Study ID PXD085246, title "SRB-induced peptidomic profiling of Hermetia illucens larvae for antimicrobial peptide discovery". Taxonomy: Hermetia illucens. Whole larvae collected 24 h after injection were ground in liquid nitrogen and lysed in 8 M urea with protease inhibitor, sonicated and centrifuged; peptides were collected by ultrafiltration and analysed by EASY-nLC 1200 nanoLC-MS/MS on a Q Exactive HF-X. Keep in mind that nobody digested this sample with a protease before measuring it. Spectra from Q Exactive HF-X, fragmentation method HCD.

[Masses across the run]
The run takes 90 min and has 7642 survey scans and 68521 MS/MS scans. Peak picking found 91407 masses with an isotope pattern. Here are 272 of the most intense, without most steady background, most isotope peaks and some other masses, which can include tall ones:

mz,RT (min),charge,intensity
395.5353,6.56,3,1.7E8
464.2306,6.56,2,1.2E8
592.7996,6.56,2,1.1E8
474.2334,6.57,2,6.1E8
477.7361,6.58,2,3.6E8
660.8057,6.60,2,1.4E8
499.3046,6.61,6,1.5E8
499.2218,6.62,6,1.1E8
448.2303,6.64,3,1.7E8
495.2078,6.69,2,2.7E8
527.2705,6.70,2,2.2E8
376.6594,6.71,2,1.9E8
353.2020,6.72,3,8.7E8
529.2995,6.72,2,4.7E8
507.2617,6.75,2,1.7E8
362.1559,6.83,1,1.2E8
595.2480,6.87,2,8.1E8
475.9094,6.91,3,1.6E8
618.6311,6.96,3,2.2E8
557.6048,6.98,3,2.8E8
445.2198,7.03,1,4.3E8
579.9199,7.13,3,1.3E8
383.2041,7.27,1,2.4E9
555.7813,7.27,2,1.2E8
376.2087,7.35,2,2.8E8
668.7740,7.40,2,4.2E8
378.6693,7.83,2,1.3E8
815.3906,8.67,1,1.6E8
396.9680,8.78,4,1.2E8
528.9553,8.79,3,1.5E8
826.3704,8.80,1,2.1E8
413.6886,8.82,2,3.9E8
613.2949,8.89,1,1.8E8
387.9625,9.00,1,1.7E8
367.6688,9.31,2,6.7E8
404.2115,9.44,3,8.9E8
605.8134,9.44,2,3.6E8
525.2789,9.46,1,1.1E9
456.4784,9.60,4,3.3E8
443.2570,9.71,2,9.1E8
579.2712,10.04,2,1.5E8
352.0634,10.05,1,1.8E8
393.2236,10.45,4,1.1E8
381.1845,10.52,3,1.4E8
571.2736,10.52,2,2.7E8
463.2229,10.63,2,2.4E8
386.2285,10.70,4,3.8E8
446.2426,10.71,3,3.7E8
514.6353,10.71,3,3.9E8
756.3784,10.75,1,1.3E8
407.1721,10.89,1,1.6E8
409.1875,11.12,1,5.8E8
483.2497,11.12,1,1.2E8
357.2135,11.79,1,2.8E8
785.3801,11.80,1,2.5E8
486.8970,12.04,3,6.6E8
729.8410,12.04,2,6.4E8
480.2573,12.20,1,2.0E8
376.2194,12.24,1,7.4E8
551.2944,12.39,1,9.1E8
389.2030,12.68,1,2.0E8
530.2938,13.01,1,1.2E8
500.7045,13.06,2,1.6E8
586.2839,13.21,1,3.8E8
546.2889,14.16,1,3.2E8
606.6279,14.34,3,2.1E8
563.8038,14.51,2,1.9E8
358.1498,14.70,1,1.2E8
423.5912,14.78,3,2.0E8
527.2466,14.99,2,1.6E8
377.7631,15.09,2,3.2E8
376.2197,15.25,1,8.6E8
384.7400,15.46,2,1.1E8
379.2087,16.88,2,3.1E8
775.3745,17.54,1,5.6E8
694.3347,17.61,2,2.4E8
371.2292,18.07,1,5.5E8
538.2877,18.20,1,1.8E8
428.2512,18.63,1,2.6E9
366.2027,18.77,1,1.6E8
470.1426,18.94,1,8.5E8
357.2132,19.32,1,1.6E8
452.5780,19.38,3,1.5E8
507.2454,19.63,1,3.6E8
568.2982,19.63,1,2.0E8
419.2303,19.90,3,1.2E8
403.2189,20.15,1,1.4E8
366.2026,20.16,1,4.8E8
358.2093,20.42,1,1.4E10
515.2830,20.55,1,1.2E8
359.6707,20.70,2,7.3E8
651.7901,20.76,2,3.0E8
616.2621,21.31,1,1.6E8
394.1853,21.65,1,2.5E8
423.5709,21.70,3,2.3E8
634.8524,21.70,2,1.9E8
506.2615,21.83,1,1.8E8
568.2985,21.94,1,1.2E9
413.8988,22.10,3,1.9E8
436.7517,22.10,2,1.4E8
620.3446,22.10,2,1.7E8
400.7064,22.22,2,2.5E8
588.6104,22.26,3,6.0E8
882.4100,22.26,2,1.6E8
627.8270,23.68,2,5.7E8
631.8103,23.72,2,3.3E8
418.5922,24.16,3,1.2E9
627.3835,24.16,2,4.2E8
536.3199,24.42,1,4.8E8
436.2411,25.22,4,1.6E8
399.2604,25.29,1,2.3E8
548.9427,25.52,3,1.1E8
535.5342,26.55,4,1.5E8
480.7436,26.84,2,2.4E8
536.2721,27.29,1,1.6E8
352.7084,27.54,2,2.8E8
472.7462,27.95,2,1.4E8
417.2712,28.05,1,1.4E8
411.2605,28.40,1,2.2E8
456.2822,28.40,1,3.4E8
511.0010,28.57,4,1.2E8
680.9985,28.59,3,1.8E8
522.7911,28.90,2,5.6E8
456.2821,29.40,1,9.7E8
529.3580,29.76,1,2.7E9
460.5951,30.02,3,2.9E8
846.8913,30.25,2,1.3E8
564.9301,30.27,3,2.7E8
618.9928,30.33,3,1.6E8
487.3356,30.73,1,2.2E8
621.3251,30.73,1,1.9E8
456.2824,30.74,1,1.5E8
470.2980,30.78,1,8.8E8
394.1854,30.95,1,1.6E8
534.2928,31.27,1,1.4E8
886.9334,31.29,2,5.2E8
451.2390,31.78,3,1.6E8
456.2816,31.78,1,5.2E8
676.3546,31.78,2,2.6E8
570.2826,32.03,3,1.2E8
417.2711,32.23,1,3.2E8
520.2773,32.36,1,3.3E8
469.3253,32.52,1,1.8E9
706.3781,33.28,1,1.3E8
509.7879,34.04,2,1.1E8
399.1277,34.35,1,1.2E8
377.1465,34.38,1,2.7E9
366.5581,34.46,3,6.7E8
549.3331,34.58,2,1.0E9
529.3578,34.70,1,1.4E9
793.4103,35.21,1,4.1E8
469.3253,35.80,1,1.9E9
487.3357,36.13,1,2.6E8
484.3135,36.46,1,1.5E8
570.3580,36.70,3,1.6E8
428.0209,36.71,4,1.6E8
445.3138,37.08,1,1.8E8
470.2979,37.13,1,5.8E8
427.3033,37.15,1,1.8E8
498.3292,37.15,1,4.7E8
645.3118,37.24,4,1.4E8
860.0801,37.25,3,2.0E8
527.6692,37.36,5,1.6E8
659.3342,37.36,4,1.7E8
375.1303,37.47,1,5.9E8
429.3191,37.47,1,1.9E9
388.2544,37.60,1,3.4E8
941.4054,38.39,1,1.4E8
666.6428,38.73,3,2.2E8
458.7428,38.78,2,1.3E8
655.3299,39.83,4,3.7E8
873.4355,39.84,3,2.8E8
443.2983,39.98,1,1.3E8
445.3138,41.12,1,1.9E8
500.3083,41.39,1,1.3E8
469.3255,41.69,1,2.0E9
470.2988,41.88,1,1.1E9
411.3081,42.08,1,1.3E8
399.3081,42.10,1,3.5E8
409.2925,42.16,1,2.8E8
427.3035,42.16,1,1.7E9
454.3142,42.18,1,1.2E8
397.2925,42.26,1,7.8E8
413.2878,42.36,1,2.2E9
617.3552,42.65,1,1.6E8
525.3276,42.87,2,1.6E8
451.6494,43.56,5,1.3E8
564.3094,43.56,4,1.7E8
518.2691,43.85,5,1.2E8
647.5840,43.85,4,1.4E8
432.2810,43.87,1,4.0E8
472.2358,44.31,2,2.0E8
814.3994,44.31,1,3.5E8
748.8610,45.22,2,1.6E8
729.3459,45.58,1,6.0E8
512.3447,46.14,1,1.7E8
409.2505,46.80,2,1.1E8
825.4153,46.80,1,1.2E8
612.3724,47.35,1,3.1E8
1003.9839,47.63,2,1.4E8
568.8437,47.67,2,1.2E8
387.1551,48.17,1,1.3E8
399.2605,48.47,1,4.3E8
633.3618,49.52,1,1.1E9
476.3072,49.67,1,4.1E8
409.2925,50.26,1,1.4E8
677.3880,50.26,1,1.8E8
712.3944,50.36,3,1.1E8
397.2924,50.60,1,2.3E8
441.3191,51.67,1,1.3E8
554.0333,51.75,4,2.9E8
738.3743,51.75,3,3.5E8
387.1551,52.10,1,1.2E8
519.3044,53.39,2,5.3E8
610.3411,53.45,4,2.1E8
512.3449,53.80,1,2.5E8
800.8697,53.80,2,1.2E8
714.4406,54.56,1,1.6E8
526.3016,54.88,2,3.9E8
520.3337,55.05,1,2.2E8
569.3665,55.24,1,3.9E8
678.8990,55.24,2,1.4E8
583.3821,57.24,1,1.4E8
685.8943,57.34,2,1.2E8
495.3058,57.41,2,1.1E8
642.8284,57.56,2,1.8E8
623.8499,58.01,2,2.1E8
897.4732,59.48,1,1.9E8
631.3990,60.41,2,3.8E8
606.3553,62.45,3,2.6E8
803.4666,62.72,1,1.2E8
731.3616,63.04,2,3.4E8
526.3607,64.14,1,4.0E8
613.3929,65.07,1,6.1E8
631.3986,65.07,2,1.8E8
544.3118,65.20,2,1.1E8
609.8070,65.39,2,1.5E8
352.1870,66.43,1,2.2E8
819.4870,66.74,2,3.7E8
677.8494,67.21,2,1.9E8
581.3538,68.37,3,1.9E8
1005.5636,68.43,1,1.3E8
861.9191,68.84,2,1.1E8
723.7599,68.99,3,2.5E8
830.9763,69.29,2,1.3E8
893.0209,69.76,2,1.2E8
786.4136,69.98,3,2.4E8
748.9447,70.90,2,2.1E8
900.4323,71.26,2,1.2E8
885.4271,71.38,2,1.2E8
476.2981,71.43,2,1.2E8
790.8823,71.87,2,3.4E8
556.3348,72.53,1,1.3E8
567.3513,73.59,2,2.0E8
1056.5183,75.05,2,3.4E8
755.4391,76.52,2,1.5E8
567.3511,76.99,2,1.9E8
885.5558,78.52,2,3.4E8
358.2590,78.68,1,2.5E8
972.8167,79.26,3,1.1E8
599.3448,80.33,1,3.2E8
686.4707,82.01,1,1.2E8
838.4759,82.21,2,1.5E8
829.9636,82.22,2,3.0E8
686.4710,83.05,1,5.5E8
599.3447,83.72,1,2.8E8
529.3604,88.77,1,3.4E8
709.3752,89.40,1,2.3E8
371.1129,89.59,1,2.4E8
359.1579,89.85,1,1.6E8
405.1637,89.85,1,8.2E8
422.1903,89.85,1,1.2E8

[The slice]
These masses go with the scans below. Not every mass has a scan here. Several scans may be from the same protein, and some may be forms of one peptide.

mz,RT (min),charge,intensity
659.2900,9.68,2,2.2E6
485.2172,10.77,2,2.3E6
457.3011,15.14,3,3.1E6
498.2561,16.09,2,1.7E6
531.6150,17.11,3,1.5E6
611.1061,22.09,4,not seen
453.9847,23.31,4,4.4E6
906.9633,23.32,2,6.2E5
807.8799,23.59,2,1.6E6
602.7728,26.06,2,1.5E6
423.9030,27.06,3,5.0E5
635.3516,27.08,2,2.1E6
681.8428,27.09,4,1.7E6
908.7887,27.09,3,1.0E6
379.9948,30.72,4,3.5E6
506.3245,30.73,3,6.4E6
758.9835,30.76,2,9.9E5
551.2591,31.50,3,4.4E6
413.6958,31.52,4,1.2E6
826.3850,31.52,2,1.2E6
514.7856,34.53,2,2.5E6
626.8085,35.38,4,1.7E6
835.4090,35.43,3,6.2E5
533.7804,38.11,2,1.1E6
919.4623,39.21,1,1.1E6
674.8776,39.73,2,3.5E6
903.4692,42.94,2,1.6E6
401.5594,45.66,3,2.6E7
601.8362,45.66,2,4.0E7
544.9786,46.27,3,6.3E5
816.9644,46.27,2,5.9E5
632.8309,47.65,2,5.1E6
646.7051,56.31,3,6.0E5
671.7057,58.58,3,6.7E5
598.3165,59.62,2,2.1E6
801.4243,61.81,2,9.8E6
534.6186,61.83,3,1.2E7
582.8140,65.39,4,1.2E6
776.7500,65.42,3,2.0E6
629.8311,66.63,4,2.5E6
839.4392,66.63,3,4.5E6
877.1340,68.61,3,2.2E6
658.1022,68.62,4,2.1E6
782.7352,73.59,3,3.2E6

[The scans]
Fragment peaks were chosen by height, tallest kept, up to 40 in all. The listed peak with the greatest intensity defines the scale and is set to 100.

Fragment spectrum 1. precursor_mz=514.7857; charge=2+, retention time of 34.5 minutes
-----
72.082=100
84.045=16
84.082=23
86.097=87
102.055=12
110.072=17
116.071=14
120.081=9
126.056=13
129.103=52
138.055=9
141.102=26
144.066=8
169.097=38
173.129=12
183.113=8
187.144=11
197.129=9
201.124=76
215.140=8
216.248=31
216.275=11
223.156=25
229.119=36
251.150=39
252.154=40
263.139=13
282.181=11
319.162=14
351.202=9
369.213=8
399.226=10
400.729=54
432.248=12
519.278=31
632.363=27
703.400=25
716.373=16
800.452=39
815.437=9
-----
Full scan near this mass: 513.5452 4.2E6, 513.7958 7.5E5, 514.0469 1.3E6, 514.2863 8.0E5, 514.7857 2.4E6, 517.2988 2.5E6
Match: VEPAISIGDK
Conf.: secure, 99%
Alternatives: none found
Fragment ions: 319.162: y3; 432.248: y4; 519.278: y5; 632.363: y6; 703.400: y7; 800.452: y8; 400.729: y8(2+); 229.119: b2; 129.103: y1-H2O; 201.124: a2; 141.102: int PA-CO; 169.097: int PA; 282.181: int PAI; 369.213: int PAIS; 72.082: Imm-V; 84.045: Imm-E-H2O; 84.082: Imm-K-NH3; 86.097: Imm-L/I; 102.055: Imm-E

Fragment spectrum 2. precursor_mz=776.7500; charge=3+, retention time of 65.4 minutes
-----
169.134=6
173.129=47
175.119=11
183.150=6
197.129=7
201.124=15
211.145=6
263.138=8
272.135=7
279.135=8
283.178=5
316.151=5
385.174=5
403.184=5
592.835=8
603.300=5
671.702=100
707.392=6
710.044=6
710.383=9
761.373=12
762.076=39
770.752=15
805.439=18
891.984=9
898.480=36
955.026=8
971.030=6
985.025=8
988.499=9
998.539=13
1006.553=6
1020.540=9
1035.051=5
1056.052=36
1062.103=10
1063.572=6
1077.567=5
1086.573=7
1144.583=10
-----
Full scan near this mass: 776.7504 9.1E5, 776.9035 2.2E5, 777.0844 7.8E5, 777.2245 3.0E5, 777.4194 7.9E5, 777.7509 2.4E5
Match: TVDSLWGRLRGVGGLGTGWAGGR
Conf.: secure, 99%
Alternatives: none found
Fragment ions: 175.119: y1; 603.300: y6; 761.373: y8; 988.499: y11; 1144.583: y13; 707.392: y15(2+); 671.702: y20(3+); 710.044: y21(3+); 201.124: b2; 316.151: b3; 403.184: b4; 592.835: b10(2+); 891.984: b18(2+); 985.025: b19(2+); 1020.540: b20(2+); 1077.567: b22(2+); 272.135: y3-NH3; 805.439: y17-NH3(2+); 898.480: y18-NH3(2+); 955.026: y19-NH3(2+); 998.539: y20-NH3(2+); 1056.052: y21-NH3(2+); 385.174: b4-H2O; 173.129: a2; 770.752: prec-H2O(3+); 710.383: y21(3+) 13C

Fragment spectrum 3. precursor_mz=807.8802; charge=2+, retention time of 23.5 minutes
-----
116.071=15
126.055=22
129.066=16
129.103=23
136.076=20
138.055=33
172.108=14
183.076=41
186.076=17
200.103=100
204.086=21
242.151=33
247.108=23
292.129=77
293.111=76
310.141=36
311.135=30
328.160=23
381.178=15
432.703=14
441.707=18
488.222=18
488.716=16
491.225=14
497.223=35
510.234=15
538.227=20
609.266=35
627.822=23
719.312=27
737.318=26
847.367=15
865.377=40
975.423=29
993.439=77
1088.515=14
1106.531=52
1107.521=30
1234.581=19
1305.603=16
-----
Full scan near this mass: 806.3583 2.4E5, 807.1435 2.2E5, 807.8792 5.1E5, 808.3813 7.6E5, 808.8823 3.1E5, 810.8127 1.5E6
Match: EEAAHAQQQIQAQY
Conf.: secure, 98%
Alternatives: none found
Fragment ions: 310.141: y2; 381.178: y3; 538.227: b5; 609.266: b6; 737.318: b7; 865.377: b8; 993.439: b9; 497.223: b9(2+); 1106.531: b10; 1234.581: b11; 1305.603: b12; 292.129: y2-H2O; 293.111: y2-NH3; 491.225: y4-H2O; 719.312: b7-H2O; 847.367: b8-H2O; 975.423: b9-H2O; 488.222: b9-H2O(2+); 488.716: b9-NH3(2+); 1088.515: b10-H2O; 510.234: a5; 172.108: int AQ-CO; 200.103: int AQ; 242.151: int QI; 328.160: int AQQ; 136.076: Imm-Y

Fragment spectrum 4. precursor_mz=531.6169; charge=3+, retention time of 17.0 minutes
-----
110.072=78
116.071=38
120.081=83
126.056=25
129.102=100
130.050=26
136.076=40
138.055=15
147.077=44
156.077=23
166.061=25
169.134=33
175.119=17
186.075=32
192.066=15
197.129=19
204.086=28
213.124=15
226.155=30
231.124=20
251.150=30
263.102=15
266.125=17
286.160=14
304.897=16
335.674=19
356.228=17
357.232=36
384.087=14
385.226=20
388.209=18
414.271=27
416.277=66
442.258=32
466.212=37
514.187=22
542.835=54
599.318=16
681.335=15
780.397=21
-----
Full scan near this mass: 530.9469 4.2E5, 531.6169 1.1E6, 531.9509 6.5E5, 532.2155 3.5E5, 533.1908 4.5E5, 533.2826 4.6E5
Match: IHHQTPVVSKHFY
Conf.: probable, 90%
Alternatives: none found
Fragment ions: 466.212: y3; 681.335: y5; 780.397: y6; 251.150: b2; 388.209: b3; 414.271: int VVSK; 110.072: Imm-H; 120.081: Imm-F; 136.076: Imm-Y

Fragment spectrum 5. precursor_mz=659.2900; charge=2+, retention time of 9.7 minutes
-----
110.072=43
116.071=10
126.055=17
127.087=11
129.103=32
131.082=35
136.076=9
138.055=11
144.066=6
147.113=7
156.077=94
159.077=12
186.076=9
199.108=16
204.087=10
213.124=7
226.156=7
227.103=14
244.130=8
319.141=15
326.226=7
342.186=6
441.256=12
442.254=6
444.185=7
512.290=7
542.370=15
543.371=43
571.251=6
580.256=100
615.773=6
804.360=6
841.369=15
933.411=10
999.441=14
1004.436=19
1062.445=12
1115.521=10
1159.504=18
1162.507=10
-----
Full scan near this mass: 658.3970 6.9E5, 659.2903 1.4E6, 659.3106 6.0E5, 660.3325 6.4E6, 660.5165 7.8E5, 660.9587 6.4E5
Match: SAPEEAREEYH
Conf.: secure, 99%
Alternatives: none found
Fragment ions: 156.077: y1; 319.141: y2; 804.360: y6; 933.411: y7; 1062.445: y8; 1159.504: y9; 580.256: y9(2+); 615.773: y10(2+); 159.077: b2; 999.441: b9; 1162.507: b10; 571.251: y9-H2O(2+); 131.082: a2; 199.108: int PE-CO; 227.103: int PE; 110.072: Imm-H; 136.076: Imm-Y

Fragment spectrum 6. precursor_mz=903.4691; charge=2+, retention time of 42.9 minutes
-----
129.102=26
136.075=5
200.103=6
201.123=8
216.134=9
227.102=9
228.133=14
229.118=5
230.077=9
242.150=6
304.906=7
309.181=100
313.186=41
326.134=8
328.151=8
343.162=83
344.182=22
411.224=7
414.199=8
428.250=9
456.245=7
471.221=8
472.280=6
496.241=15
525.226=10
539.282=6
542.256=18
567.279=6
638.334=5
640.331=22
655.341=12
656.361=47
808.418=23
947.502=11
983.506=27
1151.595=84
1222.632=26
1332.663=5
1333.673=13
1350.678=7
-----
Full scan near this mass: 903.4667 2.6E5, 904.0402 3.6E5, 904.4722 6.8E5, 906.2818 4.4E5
Match: INDIQAPAPTEPSKPEV
Conf.: secure, 99%
Alternatives: none found
Fragment ions: 344.182: y3; 472.280: y4; 656.361: y6; 983.506: y9; 1151.595: y11; 1222.632: y12; 1350.678: y13; 228.133: b2; 343.162: b3; 456.245: b4; 655.341: b6; 229.118: y2-H2O; 1333.673: y13-NH3; 326.134: b3-NH3; 567.279: b5-NH3; 428.250: a4; 200.103: int QA; 216.134: int SK; 227.102: int EP; 230.077: int ND; 242.150: int IQ; 313.186: int IQA; 328.151: int PTE; 471.221: int NDIQ; 496.241: int PAPTE; 539.282: int PSKPE; 640.331: int PTEPSK

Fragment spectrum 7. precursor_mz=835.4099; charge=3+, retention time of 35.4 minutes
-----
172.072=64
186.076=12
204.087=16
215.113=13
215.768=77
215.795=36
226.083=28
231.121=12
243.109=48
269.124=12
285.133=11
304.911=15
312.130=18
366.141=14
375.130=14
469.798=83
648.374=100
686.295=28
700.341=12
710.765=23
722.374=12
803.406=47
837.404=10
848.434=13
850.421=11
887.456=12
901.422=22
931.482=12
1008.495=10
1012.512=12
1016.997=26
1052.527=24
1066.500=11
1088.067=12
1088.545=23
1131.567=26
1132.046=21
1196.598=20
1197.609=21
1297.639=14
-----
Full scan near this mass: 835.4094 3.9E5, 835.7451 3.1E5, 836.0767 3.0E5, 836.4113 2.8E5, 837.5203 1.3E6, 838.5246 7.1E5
Match: NGASAAGYIHHQTPVVSKHFYGY
Conf.: probable, 90%
Alternatives: none found
Fragment ions: 686.295: y5; 901.422: y7; 1196.598: y10; 850.421: y14(2+); 1016.997: y17(2+); 1052.527: y18(2+); 1131.567: y20(2+); 172.072: b2; 243.109: b3; 1008.495: y17-NH3(2+); 226.083: b3-NH3; 312.130: b4-H2O; 837.404: b17-NH3(2+); 215.113: a3; 1197.609: y10 13C

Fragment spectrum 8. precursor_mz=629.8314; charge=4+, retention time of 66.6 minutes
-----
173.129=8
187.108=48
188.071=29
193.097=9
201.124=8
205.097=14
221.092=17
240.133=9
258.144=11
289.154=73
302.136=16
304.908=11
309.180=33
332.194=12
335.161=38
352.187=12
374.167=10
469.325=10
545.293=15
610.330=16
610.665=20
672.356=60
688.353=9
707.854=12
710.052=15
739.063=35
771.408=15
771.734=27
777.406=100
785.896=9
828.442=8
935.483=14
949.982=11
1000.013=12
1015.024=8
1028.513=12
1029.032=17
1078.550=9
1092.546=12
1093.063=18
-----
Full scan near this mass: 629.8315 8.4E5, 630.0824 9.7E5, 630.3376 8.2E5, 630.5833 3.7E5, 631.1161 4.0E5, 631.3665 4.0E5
Match: SVDSLWGRLQGLDRVGTGWTGQK
Conf.: probable, 90%
Alternatives: none found
Fragment ions: 332.194: y3; 545.293: y10(2+); 610.330: y17(3+); 672.356: y18(3+); 710.052: y19(3+); 739.063: y20(3+); 777.406: y21(3+); 187.108: b2; 302.136: b3; 1093.063: b20(2+); 258.144: y2-NH3; 173.129: int SL-CO; 201.124: int SL; 610.665: y17(3+) 13C

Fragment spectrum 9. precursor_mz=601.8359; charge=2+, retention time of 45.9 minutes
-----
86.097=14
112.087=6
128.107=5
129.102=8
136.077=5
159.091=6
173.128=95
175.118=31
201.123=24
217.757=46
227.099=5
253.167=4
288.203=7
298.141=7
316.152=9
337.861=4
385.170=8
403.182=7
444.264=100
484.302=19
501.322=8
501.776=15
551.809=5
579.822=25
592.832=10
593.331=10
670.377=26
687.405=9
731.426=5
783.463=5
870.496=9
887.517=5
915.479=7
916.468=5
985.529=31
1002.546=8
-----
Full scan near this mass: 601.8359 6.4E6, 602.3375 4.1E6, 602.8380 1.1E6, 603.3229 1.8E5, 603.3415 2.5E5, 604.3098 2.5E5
Against scan 2, the neutral mass is about 1125.57 Da lighter. Shared peaks include that scan's b2, b3, b4 and y1.
Match: TVDSLWGRLR
Conf.: secure, 99%
Alternatives: none found
Fragment ions: 175.118: y1; 288.203: y2; 501.322: y4; 687.405: y5; 887.517: y7; 444.264: y7(2+); 1002.546: y8; 501.776: y8(2+); 201.123: b2; 316.152: b3; 403.182: b4; 484.302: y4-NH3; 670.377: y5-NH3; 783.463: y6-NH3; 870.496: y7-NH3; 985.529: y8-NH3; 298.141: b3-H2O; 385.170: b4-H2O; 173.128: a2; 592.832: prec-H2O(2+); 86.097: Imm-L/I; 112.087: Imm-R-NH3; 159.091: Imm-W; 593.331: prec-H2O(2+) 13C

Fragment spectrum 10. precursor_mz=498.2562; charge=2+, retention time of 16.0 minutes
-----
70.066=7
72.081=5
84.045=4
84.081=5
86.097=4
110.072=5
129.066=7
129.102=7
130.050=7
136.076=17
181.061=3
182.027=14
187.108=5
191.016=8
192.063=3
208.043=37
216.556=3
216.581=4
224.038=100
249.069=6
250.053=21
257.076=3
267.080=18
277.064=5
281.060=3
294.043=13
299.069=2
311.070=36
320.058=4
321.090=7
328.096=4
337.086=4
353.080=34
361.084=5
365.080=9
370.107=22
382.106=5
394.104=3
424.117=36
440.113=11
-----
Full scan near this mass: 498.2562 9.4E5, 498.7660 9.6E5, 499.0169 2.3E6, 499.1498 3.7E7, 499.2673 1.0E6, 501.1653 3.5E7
Match: YDDDVKLK
Conf.: uncertain, 60%
Alternatives: other [uncertain, 40%]
Fragment ions: 129.102: y1-H2O; 72.081: Imm-V; 84.081: Imm-K-NH3; 86.097: Imm-L/I; 136.076: Imm-Y

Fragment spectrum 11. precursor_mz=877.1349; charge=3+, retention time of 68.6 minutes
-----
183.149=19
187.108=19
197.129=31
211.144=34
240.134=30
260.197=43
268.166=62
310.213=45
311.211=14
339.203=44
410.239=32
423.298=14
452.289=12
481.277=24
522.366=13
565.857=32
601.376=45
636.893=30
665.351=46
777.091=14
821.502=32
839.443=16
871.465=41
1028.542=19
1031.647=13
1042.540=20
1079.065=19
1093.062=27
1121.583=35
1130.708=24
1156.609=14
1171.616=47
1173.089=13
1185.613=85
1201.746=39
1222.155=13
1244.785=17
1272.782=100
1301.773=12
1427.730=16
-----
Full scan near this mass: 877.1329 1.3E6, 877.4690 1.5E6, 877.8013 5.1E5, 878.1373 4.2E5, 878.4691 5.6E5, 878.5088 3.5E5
Match: SVDSLWGRLQGLDRVGTGWTGQKL
Conf.: probable, 90%
Alternatives: none found
Fragment ions: 260.197: y2; 1222.155: y22(2+); 187.108: b2; 1427.730: b13; 1042.540: b19(2+); 1093.062: b20(2+); 1121.583: b21(2+); 1185.613: b22(2+); 871.465: prec-NH3(3+)

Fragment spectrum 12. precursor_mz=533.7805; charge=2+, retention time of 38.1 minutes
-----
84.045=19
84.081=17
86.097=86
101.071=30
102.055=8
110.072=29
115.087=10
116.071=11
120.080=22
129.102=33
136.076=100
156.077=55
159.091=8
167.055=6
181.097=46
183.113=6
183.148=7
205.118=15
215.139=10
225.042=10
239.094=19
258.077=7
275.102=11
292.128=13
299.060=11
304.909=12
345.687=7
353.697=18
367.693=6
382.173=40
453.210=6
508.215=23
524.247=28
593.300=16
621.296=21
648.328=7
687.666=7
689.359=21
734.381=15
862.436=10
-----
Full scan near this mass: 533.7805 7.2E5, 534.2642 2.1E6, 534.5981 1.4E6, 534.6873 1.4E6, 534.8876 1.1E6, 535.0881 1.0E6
Match: DTVHAPIQVS
Conf.: probable, 85%
Alternatives: other [outside chance, 15%]
Fragment ions: 205.118: y2; 453.210: b4; 524.247: b5; 621.296: b6; 734.381: b7; 367.693: b7(2+); 862.436: b8; 593.300: a6; 84.045: Imm-Q-NH3; 86.097: Imm-L/I; 101.071: Imm-Q; 110.072: Imm-H

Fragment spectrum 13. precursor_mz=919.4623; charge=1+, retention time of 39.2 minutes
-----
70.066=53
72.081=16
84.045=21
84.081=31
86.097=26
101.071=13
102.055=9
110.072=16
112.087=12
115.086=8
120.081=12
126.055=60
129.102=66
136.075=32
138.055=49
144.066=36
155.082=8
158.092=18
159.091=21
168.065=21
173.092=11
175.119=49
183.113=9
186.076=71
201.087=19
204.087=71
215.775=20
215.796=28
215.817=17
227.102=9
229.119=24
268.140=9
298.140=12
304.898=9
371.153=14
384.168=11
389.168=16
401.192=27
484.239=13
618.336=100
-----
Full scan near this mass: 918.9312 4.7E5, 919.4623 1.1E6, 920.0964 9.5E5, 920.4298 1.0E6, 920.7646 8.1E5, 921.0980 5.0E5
Match: SVDSLWGR
Conf.: probable, 90%
Alternatives: none found
Fragment ions: 175.119: y1; 618.336: y5; 389.168: b4; 371.153: b4-H2O; 484.239: b5-H2O; 72.081: Imm-V; 86.097: Imm-L/I; 112.087: Imm-R-NH3; 159.091: Imm-W

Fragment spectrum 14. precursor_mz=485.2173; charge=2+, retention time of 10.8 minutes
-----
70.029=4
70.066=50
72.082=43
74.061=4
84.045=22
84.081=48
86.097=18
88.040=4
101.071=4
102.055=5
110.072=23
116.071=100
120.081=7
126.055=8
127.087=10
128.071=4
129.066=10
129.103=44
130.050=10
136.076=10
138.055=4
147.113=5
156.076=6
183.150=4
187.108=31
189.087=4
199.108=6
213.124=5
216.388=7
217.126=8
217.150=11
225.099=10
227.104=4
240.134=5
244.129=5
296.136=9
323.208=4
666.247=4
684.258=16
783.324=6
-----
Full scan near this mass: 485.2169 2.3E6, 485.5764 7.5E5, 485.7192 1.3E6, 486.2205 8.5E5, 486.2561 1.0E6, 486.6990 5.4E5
Match: SHASDEGVAP
Conf.: probable, 85%
Alternatives: other [outside chance, 15%]
Fragment ions: 116.071: y1; 187.108: y2; 225.099: b2; 296.136: b3; 684.258: b7; 783.324: b8; 666.247: b7-H2O; 70.066: Imm-P; 72.082: Imm-V; 84.045: Imm-E-H2O; 88.040: Imm-D; 102.055: Imm-E; 110.072: Imm-H

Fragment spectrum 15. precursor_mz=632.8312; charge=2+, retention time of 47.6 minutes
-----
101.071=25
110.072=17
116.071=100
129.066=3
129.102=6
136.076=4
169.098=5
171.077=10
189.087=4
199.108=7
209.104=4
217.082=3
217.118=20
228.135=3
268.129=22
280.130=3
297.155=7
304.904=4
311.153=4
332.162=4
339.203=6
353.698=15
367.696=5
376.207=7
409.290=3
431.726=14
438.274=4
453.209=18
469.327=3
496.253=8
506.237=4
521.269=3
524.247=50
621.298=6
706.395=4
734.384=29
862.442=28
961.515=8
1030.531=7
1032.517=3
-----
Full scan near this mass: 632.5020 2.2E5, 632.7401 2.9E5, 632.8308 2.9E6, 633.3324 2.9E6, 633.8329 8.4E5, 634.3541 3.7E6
Against scan 12, this peptide measures about 198.10 Da heavier. Recurring here: that scan's b4, b5, b6, b7, b7(2+) and b8.
Match: DTVHAPIQVSTP
Conf.: secure, 99%
Alternatives: none found
Fragment ions: 116.071: y1; 217.118: y2; 217.082: b2; 453.209: b4; 524.247: b5; 621.298: b6; 311.153: b6(2+); 734.384: b7; 367.696: b7(2+); 862.442: b8; 431.726: b8(2+); 961.515: b9; 199.108: y2-H2O; 506.237: b5-H2O; 1030.531: b10-H2O; 189.087: a2; 496.253: a5; 169.098: int AP; 209.104: int HA; 228.135: int QV; 339.203: int PIQ; 438.274: int PIQV; 101.071: Imm-Q; 110.072: Imm-H

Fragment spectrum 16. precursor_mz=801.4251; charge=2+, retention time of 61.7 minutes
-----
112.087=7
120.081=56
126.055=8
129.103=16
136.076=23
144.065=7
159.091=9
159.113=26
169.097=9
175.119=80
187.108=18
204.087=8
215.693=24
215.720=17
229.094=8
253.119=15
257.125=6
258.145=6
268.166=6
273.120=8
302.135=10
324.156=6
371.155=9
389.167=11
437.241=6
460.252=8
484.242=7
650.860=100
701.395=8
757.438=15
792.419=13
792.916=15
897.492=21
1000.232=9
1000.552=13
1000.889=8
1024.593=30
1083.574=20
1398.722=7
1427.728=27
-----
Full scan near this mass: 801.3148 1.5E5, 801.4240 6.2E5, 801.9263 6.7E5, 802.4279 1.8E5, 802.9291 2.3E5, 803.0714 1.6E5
Match: SVDSLWGRLQGLDR
Conf.: probable, 90%
Alternatives: none found
Fragment ions: 175.119: y1; 460.252: y4; 701.395: y6; 650.860: y11(2+); 187.108: b2; 302.135: b3; 389.167: b4; 1427.728: b13; 273.120: y2-NH3; 897.492: y8-NH3; 1083.574: y9-NH3; 1398.722: y12-NH3; 169.097: b2-H2O; 371.155: b4-H2O; 484.242: b5-H2O; 159.113: a2; 792.419: prec-H2O(2+); 792.916: prec-NH3(2+); 112.087: Imm-R-NH3; 159.091: Imm-W

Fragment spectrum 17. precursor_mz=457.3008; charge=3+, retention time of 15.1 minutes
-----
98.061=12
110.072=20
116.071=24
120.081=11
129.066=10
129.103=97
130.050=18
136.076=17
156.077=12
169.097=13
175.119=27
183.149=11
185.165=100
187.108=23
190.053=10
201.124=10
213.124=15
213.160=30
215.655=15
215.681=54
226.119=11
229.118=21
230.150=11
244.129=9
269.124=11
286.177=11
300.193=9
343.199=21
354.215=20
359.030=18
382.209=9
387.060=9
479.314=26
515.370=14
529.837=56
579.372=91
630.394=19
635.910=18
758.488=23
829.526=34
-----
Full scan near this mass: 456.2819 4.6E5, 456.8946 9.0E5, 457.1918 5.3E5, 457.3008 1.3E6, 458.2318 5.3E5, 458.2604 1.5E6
Match: VIVTKAKDIVKR
Conf.: secure, 99%
Alternatives: none found
Fragment ions: 175.119: y1; 515.370: y4; 630.394: y5; 758.488: y6; 829.526: y7; 479.314: y8(2+); 529.837: y9(2+); 579.372: y10(2+); 635.910: y11(2+); 213.160: b2; 185.165: a2; 201.124: int VT; 229.118: int DI; 230.150: int TK; 244.129: int KD

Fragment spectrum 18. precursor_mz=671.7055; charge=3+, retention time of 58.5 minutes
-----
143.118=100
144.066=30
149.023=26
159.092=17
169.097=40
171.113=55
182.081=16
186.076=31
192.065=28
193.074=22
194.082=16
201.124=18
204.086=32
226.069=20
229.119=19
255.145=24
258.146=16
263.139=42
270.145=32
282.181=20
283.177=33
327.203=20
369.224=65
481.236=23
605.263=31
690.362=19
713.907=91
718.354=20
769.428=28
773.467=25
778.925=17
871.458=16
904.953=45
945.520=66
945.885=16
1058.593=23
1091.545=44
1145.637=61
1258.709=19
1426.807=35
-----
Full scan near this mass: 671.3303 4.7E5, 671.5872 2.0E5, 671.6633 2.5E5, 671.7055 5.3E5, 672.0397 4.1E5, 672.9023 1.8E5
Match: AVSTVEPAISIGDKYLPPR
Conf.: secure, 99%
Alternatives: none found
Fragment ions: 369.224: y3; 773.467: y6; 945.520: y8; 1058.593: y9; 1145.637: y10; 1258.709: y11; 1426.807: y13; 713.907: y13(2+); 171.113: b2; 258.146: b3; 871.458: b17(2+); 255.145: y2-NH3; 769.428: y14-H2O(2+); 143.118: a2; 169.097: int PA; 201.124: int TV; 229.119: int VE; 282.181: int PAI

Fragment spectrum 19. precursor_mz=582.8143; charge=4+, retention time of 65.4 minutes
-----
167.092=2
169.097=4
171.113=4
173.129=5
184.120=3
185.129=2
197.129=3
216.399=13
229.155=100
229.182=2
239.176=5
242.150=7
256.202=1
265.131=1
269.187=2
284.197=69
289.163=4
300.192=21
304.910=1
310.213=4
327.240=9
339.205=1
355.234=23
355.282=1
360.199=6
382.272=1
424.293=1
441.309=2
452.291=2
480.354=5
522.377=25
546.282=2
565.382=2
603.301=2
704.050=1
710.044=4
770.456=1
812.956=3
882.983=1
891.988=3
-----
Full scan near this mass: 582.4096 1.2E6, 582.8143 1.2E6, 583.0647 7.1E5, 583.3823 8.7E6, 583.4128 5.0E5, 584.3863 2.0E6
Same neutral mass as scan 2, at another charge and at about the same time. The peaks in common include scan 2's b18(2+), y6 and y21(3+).
Match: TVDSLWGRLRGVGGLGTGWAGGR
Conf.: probable, 90%
Alternatives: none found
Fragment ions: 289.163: y3; 360.199: y4; 546.282: y5; 603.301: y6; 710.044: y21(3+); 812.956: b16(2+); 891.988: b18(2+); 265.131: y5-NH3(2+); 882.983: b18-H2O(2+); 173.129: a2

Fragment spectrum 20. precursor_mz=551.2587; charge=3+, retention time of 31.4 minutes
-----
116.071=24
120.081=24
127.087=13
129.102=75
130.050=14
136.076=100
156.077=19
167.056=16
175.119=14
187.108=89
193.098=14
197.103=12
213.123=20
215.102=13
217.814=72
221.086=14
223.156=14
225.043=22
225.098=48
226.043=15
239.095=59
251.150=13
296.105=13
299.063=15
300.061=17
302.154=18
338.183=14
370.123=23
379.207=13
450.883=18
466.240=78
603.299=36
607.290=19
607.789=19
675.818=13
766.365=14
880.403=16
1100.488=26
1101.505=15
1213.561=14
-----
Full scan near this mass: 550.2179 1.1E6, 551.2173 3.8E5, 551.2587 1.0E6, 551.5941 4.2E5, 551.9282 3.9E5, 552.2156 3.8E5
Match: DVSHLGYNYHSGFR
Conf.: secure, 99%
Alternatives: none found
Fragment ions: 175.119: y1; 379.207: y3; 466.240: y4; 603.299: y5; 302.154: y5(2+); 766.365: y6; 880.403: y7; 1100.488: y9; 1213.561: y10; 607.290: y10(2+); 675.818: y11(2+); 450.883: y11(3+); 215.102: b2; 187.108: a2; 197.103: int SH-CO; 223.156: int HL-CO; 225.098: int SH; 251.150: int HL; 338.183: int SHL; 120.081: Imm-F; 136.076: Imm-Y; 607.789: y10(2+) 13C

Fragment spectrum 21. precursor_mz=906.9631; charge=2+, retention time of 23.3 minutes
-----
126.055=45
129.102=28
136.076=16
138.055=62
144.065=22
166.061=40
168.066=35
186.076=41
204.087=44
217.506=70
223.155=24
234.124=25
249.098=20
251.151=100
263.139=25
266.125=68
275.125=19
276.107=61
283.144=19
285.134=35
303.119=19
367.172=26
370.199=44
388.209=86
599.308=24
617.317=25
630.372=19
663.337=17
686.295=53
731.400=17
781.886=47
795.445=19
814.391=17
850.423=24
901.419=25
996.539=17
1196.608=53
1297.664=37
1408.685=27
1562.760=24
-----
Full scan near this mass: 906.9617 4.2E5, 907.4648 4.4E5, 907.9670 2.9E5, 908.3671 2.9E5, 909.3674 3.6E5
Relative to scan 4, the neutral mass is about 220.08 Da heavier. Recurring here: scan 4's b2 and b3. Shifted by that mass: scan 4's y3 to 686.295 (y5 here), y5 to 901.419 (y7 here).
Match: IHHQTPVVSKHFYGY
Conf.: secure, 99%
Alternatives: none found
Fragment ions: 686.295: y5; 814.391: y6; 901.419: y7; 1196.608: y10; 1297.664: y11; 1562.760: y13; 781.886: y13(2+); 850.423: y14(2+); 251.151: b2; 388.209: b3; 617.317: b5; 1408.685: y12-NH3; 370.199: b3-H2O; 599.308: b5-H2O; 223.155: a2; 266.125: int HQ; 275.125: int HH; 285.134: int HF; 367.172: int HQT; 136.076: Imm-Y

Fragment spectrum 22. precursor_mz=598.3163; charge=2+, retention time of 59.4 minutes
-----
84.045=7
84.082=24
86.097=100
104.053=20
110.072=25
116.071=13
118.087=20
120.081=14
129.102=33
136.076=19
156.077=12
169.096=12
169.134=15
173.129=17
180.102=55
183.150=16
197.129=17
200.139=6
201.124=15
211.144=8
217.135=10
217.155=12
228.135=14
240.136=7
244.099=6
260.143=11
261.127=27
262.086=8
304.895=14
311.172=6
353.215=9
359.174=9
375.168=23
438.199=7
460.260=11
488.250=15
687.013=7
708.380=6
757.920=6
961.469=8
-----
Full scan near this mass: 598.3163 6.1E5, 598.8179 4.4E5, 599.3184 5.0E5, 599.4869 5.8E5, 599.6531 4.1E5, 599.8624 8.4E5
Match: LM(ox)NIMKMTVV
Conf.: probable, 90%
Alternatives: none found
Fragment ions: 118.087: y1; 217.155: y2; 708.380: y6; 261.127: b2; 375.168: b3; 488.250: b4; 197.129: b2-CH4SO; 311.172: b3-CH4SO; 961.469: b8-H2O; 460.260: a4; 359.174: int NIM; 84.082: Imm-K-NH3; 86.097: Imm-L/I; 104.053: Imm-M

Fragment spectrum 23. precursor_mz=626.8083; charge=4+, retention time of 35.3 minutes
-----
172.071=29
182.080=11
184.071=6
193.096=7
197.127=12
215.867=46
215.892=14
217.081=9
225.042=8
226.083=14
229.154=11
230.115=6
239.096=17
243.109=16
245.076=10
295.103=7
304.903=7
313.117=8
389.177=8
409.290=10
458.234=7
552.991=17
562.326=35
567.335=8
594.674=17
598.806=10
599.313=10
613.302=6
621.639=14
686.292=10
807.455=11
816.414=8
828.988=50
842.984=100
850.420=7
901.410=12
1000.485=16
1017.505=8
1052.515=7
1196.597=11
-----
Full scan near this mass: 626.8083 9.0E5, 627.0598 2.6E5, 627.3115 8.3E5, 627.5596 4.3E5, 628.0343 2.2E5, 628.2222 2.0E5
Same neutral mass as scan 7, at another charge and at about the same time. Shared peaks include that scan's b2, b3, y5, y7, y10, y14(2+) and y18(2+).
Match: NGASAAGYIHHQTPVVSKHFYGY
Conf.: probable, 90%
Alternatives: none found
Fragment ions: 182.080: y1; 686.292: y5; 901.410: y7; 1000.485: y8; 1196.597: y10; 598.806: y10(2+); 850.420: y14(2+); 1052.515: y18(2+); 172.071: b2; 243.109: b3; 226.083: b3-NH3; 313.117: b4-NH3; 230.115: int ASA

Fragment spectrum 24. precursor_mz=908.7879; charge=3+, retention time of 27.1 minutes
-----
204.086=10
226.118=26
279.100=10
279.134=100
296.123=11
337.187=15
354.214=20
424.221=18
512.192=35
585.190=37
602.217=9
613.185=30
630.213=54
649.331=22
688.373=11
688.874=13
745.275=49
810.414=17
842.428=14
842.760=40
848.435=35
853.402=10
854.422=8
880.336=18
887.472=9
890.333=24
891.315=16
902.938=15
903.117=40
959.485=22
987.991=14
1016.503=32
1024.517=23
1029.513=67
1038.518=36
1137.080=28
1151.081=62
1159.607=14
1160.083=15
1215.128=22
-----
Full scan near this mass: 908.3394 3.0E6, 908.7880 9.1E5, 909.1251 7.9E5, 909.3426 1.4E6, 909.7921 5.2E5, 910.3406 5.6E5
Match: SAPEEAREEYHRHLVLGTPQKNY
Conf.: probable, 90%
Alternatives: none found
Fragment ions: 296.123: y2; 424.221: y3; 649.331: y5; 853.402: b14(2+); 902.938: b15(2+); 959.485: b16(2+); 987.991: b17(2+); 1038.518: b18(2+); 1151.081: b20(2+); 1215.128: b21(2+); 279.100: y2-NH3; 1029.513: b18-H2O(2+); 903.117: prec-NH3(3+); 354.214: int PQK

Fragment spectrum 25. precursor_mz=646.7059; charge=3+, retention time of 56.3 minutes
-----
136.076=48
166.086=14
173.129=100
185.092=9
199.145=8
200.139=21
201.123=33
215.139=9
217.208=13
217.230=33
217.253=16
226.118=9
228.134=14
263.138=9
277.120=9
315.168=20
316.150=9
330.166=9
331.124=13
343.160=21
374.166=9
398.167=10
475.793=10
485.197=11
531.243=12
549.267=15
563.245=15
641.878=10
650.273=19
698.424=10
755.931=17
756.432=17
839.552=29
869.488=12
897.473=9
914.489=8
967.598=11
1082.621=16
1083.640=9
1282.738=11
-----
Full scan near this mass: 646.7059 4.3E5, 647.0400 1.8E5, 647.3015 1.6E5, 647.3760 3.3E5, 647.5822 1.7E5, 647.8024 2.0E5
Match: TVNIDLTVDQPQKVVIR
Conf.: secure, 99%
Alternatives: none found
Fragment ions: 839.552: y7; 967.598: y8; 1082.621: y9; 1282.738: y11; 641.878: y11(2+); 698.424: y12(2+); 755.931: y13(2+); 869.488: y15(2+); 201.123: b2; 315.168: b3; 475.793: y8-NH3(2+); 173.129: a2; 199.145: int VV; 200.139: int NI-CO; 215.139: int LT; 226.118: int QP; 228.134: int NI; 316.150: int TVD; 330.166: int DLT; 343.160: int NID; 756.432: y13(2+) 13C

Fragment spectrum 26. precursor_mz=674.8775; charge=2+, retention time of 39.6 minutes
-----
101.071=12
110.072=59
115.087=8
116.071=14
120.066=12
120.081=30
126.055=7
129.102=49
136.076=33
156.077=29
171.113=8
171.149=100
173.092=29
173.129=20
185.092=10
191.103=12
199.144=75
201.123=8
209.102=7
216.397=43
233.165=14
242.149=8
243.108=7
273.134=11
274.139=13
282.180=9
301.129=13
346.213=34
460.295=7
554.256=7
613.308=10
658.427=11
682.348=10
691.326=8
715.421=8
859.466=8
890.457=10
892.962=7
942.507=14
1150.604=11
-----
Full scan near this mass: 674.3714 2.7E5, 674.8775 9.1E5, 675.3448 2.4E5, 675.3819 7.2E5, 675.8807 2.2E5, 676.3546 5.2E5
Match: VVFIKAPSSQTAT
Conf.: secure, 99%
Alternatives: none found
Fragment ions: 120.066: y1; 191.103: y2; 691.326: y7; 890.457: y9; 1150.604: y11; 199.144: b2; 346.213: b3; 658.427: b6; 173.092: y2-H2O; 274.139: y3-H2O; 171.149: a2; 185.092: int PS; 460.295: int FIKA; 101.071: Imm-Q; 120.081: Imm-F

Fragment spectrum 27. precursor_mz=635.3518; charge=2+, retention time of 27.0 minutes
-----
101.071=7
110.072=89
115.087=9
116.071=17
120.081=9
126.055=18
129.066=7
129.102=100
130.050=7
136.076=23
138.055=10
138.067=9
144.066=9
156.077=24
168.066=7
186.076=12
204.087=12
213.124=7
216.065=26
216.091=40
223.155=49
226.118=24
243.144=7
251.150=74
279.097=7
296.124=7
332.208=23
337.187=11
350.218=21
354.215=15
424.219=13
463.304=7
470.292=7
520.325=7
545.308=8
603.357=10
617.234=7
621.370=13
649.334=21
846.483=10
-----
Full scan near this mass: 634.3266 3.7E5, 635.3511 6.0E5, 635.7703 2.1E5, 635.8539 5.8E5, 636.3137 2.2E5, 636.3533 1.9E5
Compared with scan 24, this peptide measures about 1454.65 Da lighter. The peaks in common include that scan's y2, y3 and y5.
Match: HLVLGTPQKNY
Conf.: secure, 99%
Alternatives: none found
Fragment ions: 296.124: y2; 424.219: y3; 649.334: y5; 251.150: b2; 350.218: b3; 463.304: b4; 520.325: b5; 621.370: b6; 846.483: b8; 279.097: y2-NH3; 332.208: b3-H2O; 603.357: b6-H2O; 223.155: a2; 226.118: int PQ; 243.144: int KN; 354.215: int PQK; 101.071: Imm-Q; 110.072: Imm-H; 136.076: Imm-Y

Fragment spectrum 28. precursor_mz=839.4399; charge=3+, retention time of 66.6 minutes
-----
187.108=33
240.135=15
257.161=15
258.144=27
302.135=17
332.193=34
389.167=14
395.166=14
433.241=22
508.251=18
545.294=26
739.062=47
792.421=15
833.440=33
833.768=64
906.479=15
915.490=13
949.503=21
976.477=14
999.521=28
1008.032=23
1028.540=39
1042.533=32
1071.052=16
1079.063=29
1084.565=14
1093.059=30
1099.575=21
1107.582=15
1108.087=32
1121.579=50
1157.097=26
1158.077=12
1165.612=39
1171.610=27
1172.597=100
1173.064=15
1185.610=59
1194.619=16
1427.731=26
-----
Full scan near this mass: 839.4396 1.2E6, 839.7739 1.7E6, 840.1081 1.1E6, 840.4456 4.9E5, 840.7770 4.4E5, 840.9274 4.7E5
The same neutral mass as scan 8, in a different charge state and at about the same time. Shared peaks include that scan's b2, b3, b20(2+), y3, y10(2+) and y20(3+).
Match: SVDSLWGRLQGLDRVGTGWTGQK
Conf.: secure, 99%
Alternatives: none found
Fragment ions: 332.193: y3; 433.241: y4; 545.294: y10(2+); 1008.032: y18(2+); 1108.087: y20(2+); 739.062: y20(3+); 1165.612: y21(2+); 187.108: b2; 302.135: b3; 389.167: b4; 1427.731: b13; 792.421: b14(2+); 949.503: b18(2+); 1042.533: b19(2+); 1093.059: b20(2+); 1121.579: b21(2+); 1185.610: b22(2+); 257.161: y2-H2O; 258.144: y2-NH3; 906.479: y17-NH3(2+); 999.521: y18-NH3(2+); 1099.575: y20-NH3(2+); 1157.097: y21-NH3(2+); 833.440: prec-H2O(3+); 833.768: prec-NH3(3+)

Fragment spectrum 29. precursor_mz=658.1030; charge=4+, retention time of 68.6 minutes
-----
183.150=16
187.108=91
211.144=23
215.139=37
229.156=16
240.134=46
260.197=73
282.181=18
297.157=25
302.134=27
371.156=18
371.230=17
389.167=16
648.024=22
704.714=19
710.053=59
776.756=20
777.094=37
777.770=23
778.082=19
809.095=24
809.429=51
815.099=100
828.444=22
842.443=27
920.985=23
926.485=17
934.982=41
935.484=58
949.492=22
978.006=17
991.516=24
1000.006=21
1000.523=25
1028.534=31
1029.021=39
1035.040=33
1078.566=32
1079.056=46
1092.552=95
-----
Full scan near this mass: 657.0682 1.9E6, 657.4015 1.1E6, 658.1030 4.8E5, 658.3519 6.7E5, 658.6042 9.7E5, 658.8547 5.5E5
Compared with scan 28, the neutral mass is about 113.09 Da heavier. Recurring here: scan 28's b2, b3, b4 and b18(2+). Moved by the same mass, divided by the ion's charge: that scan's y20(3+) to 776.756 (y21(3+) here).
Match: SVDSLWGRLQGLDRVGTGWTGQKL
Conf.: probable, 90%
Alternatives: none found
Fragment ions: 260.197: y2; 648.024: y18(3+); 710.053: y19(3+); 776.756: y21(3+); 815.099: y22(3+); 187.108: b2; 302.134: b3; 389.167: b4; 920.985: b17(2+); 949.492: b18(2+); 371.230: y3-NH3; 371.156: b4-H2O; 777.094: y21(3+) 13C

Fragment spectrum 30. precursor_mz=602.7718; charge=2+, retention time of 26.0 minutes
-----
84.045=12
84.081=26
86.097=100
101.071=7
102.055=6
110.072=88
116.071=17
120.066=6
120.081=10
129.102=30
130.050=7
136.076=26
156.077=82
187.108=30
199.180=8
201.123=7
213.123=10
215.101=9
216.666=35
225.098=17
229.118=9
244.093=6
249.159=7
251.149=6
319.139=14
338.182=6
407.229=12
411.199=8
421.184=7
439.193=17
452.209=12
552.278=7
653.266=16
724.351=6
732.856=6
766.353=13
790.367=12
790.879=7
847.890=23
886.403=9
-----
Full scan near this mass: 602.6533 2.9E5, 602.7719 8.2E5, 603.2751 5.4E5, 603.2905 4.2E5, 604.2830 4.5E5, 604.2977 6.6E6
Compared with scan 20, this peptide measures about 447.23 Da lighter. Recurring here: that scan's b2. Moved by the same mass, divided by the ion's charge: that scan's y5 to 156.077 (y1 here), y6 to 319.139 (y2 here), y9 to 653.266 (y5 here), y10 to 766.353 (y6 here), y11(2+) to 452.209 (y7(2+) here).
Match: DVSHLGYNYH
Conf.: secure, 99%
Alternatives: none found
Fragment ions: 156.077: y1; 319.139: y2; 653.266: y5; 766.353: y6; 452.209: y7(2+); 215.101: b2; 439.193: b4; 552.278: b5; 886.403: b8; 421.184: b4-H2O; 187.108: a2; 411.199: a4; 225.098: int SH; 251.149: int HL; 338.182: int SHL; 86.097: Imm-L/I; 110.072: Imm-H; 136.076: Imm-Y

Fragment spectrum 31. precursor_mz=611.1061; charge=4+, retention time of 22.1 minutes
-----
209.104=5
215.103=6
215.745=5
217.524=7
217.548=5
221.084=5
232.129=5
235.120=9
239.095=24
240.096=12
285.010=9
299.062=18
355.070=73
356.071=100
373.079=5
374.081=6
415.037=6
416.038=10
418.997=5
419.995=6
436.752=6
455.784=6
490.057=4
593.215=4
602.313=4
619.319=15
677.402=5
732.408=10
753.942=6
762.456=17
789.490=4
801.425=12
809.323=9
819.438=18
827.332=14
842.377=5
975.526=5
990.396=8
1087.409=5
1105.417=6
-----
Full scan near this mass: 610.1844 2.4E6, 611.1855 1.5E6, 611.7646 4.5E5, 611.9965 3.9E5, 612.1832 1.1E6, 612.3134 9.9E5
Match: AVRYELSVGLNKGHKTSKIKNV
Conf.: probable, 90%
Alternatives: none found
Fragment ions: 232.129: y2; 789.490: y7; 677.402: y12(2+); 762.456: y14(2+); 619.319: b5; 732.408: b6; 819.438: b7; 975.526: b9; 215.103: y2-NH3; 753.942: y14-NH3(2+); 801.425: b7-H2O

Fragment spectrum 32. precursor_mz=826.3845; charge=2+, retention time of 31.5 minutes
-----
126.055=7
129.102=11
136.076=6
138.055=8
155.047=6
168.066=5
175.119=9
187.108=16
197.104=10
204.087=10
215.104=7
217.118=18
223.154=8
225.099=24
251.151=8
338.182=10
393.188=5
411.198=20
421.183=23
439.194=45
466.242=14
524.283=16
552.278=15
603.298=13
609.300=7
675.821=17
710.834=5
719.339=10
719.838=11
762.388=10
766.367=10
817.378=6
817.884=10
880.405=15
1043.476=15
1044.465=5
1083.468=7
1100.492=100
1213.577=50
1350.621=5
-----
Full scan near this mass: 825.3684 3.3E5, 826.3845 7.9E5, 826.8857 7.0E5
Same neutral mass as scan 20, at another charge and at about the same time. The peaks in common include scan 20's y1, y4, y5, y6, y7, y9, y10 and y11(2+).
Match: DVSHLGYNYHSGFR
Conf.: secure, 99%
Alternatives: none found
Fragment ions: 175.119: y1; 466.242: y4; 603.298: y5; 766.367: y6; 880.405: y7; 1043.476: y8; 1100.492: y9; 1213.577: y10; 675.821: y11(2+); 719.339: y12(2+); 215.104: b2; 439.194: b4; 552.278: b5; 609.300: b6; 1083.468: y9-NH3; 421.183: b4-H2O; 187.108: a2; 411.198: a4; 524.283: a5; 817.378: prec-H2O(2+); 197.104: int SH-CO; 223.154: int HL-CO; 225.099: int SH; 251.151: int HL; 338.182: int SHL; 136.076: Imm-Y; 719.838: y12(2+) 13C; 817.884: prec-H2O(2+) 13C

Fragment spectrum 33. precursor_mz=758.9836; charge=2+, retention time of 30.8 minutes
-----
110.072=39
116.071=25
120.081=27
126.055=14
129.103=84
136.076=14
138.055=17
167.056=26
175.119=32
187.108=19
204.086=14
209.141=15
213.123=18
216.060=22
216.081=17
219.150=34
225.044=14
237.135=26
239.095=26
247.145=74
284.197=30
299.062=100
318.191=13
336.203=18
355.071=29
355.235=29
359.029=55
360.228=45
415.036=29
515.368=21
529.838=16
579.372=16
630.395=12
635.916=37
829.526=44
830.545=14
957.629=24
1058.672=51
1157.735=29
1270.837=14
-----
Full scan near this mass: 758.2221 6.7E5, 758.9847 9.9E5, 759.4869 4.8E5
Against scan 17, the neutral mass is about 147.07 Da heavier. Recurring here: scan 17's y1, y4, y5, y7, y9(2+), y10(2+) and y11(2+). Shifted by that mass: that scan's b2 to 360.228 (b3 here).
Match: FVIVTKAKDIVKR
Conf.: secure, 99%
Alternatives: none found
Fragment ions: 175.119: y1; 515.368: y4; 630.395: y5; 829.526: y7; 957.629: y8; 1058.672: y9; 529.838: y9(2+); 1157.735: y10; 579.372: y10(2+); 635.916: y11(2+); 247.145: b2; 360.228: b3; 219.150: a2; 120.081: Imm-F

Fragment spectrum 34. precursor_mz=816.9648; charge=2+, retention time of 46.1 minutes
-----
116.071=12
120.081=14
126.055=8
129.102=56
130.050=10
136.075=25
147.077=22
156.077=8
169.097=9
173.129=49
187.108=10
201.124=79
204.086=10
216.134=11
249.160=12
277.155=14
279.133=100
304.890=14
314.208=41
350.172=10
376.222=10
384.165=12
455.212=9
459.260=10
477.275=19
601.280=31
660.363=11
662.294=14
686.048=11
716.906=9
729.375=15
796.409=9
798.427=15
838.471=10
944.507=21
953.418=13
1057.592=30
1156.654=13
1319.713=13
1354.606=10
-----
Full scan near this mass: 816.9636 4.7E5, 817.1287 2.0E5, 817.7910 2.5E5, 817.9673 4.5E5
Match: TVIYVLSKKPEDLQ
Conf.: secure, 99%
Alternatives: none found
Fragment ions: 147.077: y1; 601.280: y5; 729.375: y6; 944.507: y8; 1057.592: y9; 1156.654: y10; 1319.713: y11; 660.363: y11(2+); 716.906: y12(2+); 201.124: b2; 314.208: b3; 477.275: b4; 130.050: y1-NH3; 459.260: b4-H2O; 173.129: a2; 216.134: int SK; 249.160: int IY-CO; 277.155: int IY; 376.222: int VIY; 455.212: int PEDL; 136.075: Imm-Y

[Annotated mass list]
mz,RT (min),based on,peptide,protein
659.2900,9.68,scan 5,SAPEEAREEYH,DUF243 domain-containing protein (A0A7R8UBA1)
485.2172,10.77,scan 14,SHASDEGVAP,DUF243 domain-containing protein (A0A7R8UBA1)
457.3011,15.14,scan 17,VIVTKAKDIVKR,Uncharacterized protein (A0A7R8UHR0)
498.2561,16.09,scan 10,YDDDVKLK (uncertain),"Uncharacterized protein (A0A7R8UHR0), if the peptide is right"
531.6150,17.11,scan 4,IHHQTPVVSKHFY,DUF243 domain-containing protein (A0A7R8UBA1)
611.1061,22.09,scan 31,AVRYELSVGLNKGHKTSKIKNV,60S ribosomal protein L36 (A0A7R8YVS5)
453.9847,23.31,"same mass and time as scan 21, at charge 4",IHHQTPVVSKHFYGY,DUF243 domain-containing protein (A0A7R8UBA1)
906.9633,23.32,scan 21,IHHQTPVVSKHFYGY,DUF243 domain-containing protein (A0A7R8UBA1)
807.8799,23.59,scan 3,EEAAHAQQQIQAQY,DUF243 domain-containing protein (A0A7R8UBA1)
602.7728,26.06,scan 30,DVSHLGYNYH,DUF243 domain-containing protein (A0A7R8UBA1)
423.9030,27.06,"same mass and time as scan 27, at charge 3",HLVLGTPQKNY,DUF243 domain-containing protein (A0A7R8UBA1)
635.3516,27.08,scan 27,HLVLGTPQKNY,DUF243 domain-containing protein (A0A7R8UBA1)
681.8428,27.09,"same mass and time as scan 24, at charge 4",SAPEEAREEYHRHLVLGTPQKNY,DUF243 domain-containing protein (A0A7R8UBA1)
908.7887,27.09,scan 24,SAPEEAREEYHRHLVLGTPQKNY,DUF243 domain-containing protein (A0A7R8UBA1)
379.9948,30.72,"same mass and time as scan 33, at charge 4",FVIVTKAKDIVKR,Uncharacterized protein (A0A7R8UHR0)
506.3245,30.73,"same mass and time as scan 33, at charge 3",FVIVTKAKDIVKR,Uncharacterized protein (A0A7R8UHR0)
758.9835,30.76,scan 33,FVIVTKAKDIVKR,Uncharacterized protein (A0A7R8UHR0)
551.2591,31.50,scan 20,DVSHLGYNYHSGFR,DUF243 domain-containing protein (A0A7R8UBA1)
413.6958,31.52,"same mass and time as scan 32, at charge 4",DVSHLGYNYHSGFR,DUF243 domain-containing protein (A0A7R8UBA1)
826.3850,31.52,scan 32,DVSHLGYNYHSGFR,DUF243 domain-containing protein (A0A7R8UBA1)
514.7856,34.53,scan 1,VEPAISIGDK,DUF243 domain-containing protein (A0A7R8UBA1)
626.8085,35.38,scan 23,NGASAAGYIHHQTPVVSKHFYGY,DUF243 domain-containing protein (A0A7R8UBA1)
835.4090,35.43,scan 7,NGASAAGYIHHQTPVVSKHFYGY,DUF243 domain-containing protein (A0A7R8UBA1)
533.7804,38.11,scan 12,DTVHAPIQVS,DUF243 domain-containing protein (A0A7R8UBA1)
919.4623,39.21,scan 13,SVDSLWGR,Uncharacterized protein (A0A7R8UHR0)
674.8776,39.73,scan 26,VVFIKAPSSQTAT,DUF243 domain-containing protein (A0A7R8UBA1)
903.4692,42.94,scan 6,INDIQAPAPTEPSKPEV,DUF243 domain-containing protein (A0A7R8UBA1)
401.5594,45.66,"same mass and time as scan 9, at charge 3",TVDSLWGRLR,a variant or close relative of Uncharacterized protein (A0A7R8UHR0)
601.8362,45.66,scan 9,TVDSLWGRLR,a variant or close relative of Uncharacterized protein (A0A7R8UHR0)
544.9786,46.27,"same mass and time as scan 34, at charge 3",TVIYVLSKKPEDLQ,DUF243 domain-containing protein (A0A7R8UBA1)
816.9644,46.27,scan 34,TVIYVLSKKPEDLQ,DUF243 domain-containing protein (A0A7R8UBA1)
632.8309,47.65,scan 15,DTVHAPIQVSTP,DUF243 domain-containing protein (A0A7R8UBA1)
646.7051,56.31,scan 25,TVNIDLTVDQPQKVVIR,Uncharacterized protein (A0A7R8UHR0)
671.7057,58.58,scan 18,AVSTVEPAISIGDKYLPPR,DUF243 domain-containing protein (A0A7R8UBA1)
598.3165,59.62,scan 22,LM(ox)NIMKMTVV,a variant or close relative of Uncharacterized protein (A0A7R8UHR0)
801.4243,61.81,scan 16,SVDSLWGRLQGLDR,Uncharacterized protein (A0A7R8UHR0)
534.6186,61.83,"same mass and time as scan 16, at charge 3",SVDSLWGRLQGLDR,Uncharacterized protein (A0A7R8UHR0)
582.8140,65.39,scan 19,TVDSLWGRLRGVGGLGTGWAGGR,a variant or close relative of Uncharacterized protein (A0A7R8UHR0)
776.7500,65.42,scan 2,TVDSLWGRLRGVGGLGTGWAGGR,a variant or close relative of Uncharacterized protein (A0A7R8UHR0)
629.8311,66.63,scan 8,SVDSLWGRLQGLDRVGTGWTGQK,Uncharacterized protein (A0A7R8UHR0)
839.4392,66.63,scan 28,SVDSLWGRLQGLDRVGTGWTGQK,Uncharacterized protein (A0A7R8UHR0)
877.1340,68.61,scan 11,SVDSLWGRLQGLDRVGTGWTGQKL,Uncharacterized protein (A0A7R8UHR0)
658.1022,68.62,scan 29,SVDSLWGRLQGLDRVGTGWTGQKL,Uncharacterized protein (A0A7R8UHR0)
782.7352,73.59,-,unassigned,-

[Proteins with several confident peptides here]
- Scans 1, 3, 4, 5, 6, 7, 12, 14, 15, 18, 20, 21, 23, 24, 26, 27, 30, 32 and 34: 17 peptides of DUF243 domain-containing protein (HERILL_LOCUS932, A0A7R8UBA1). These scans cover residues 19-32, 155-200, 202-214, 227-257, 266-279, 286-295, 318-329 and 423-441 of its 443 residues.
- Scans 2, 8, 9, 11, 13, 16, 17, 19, 22, 25, 28, 29 and 33: 10 peptides of Uncharacterized protein (HERILL_LOCUS4202, A0A7R8UHR0) or of its close relatives. Scan 10 may belong here too.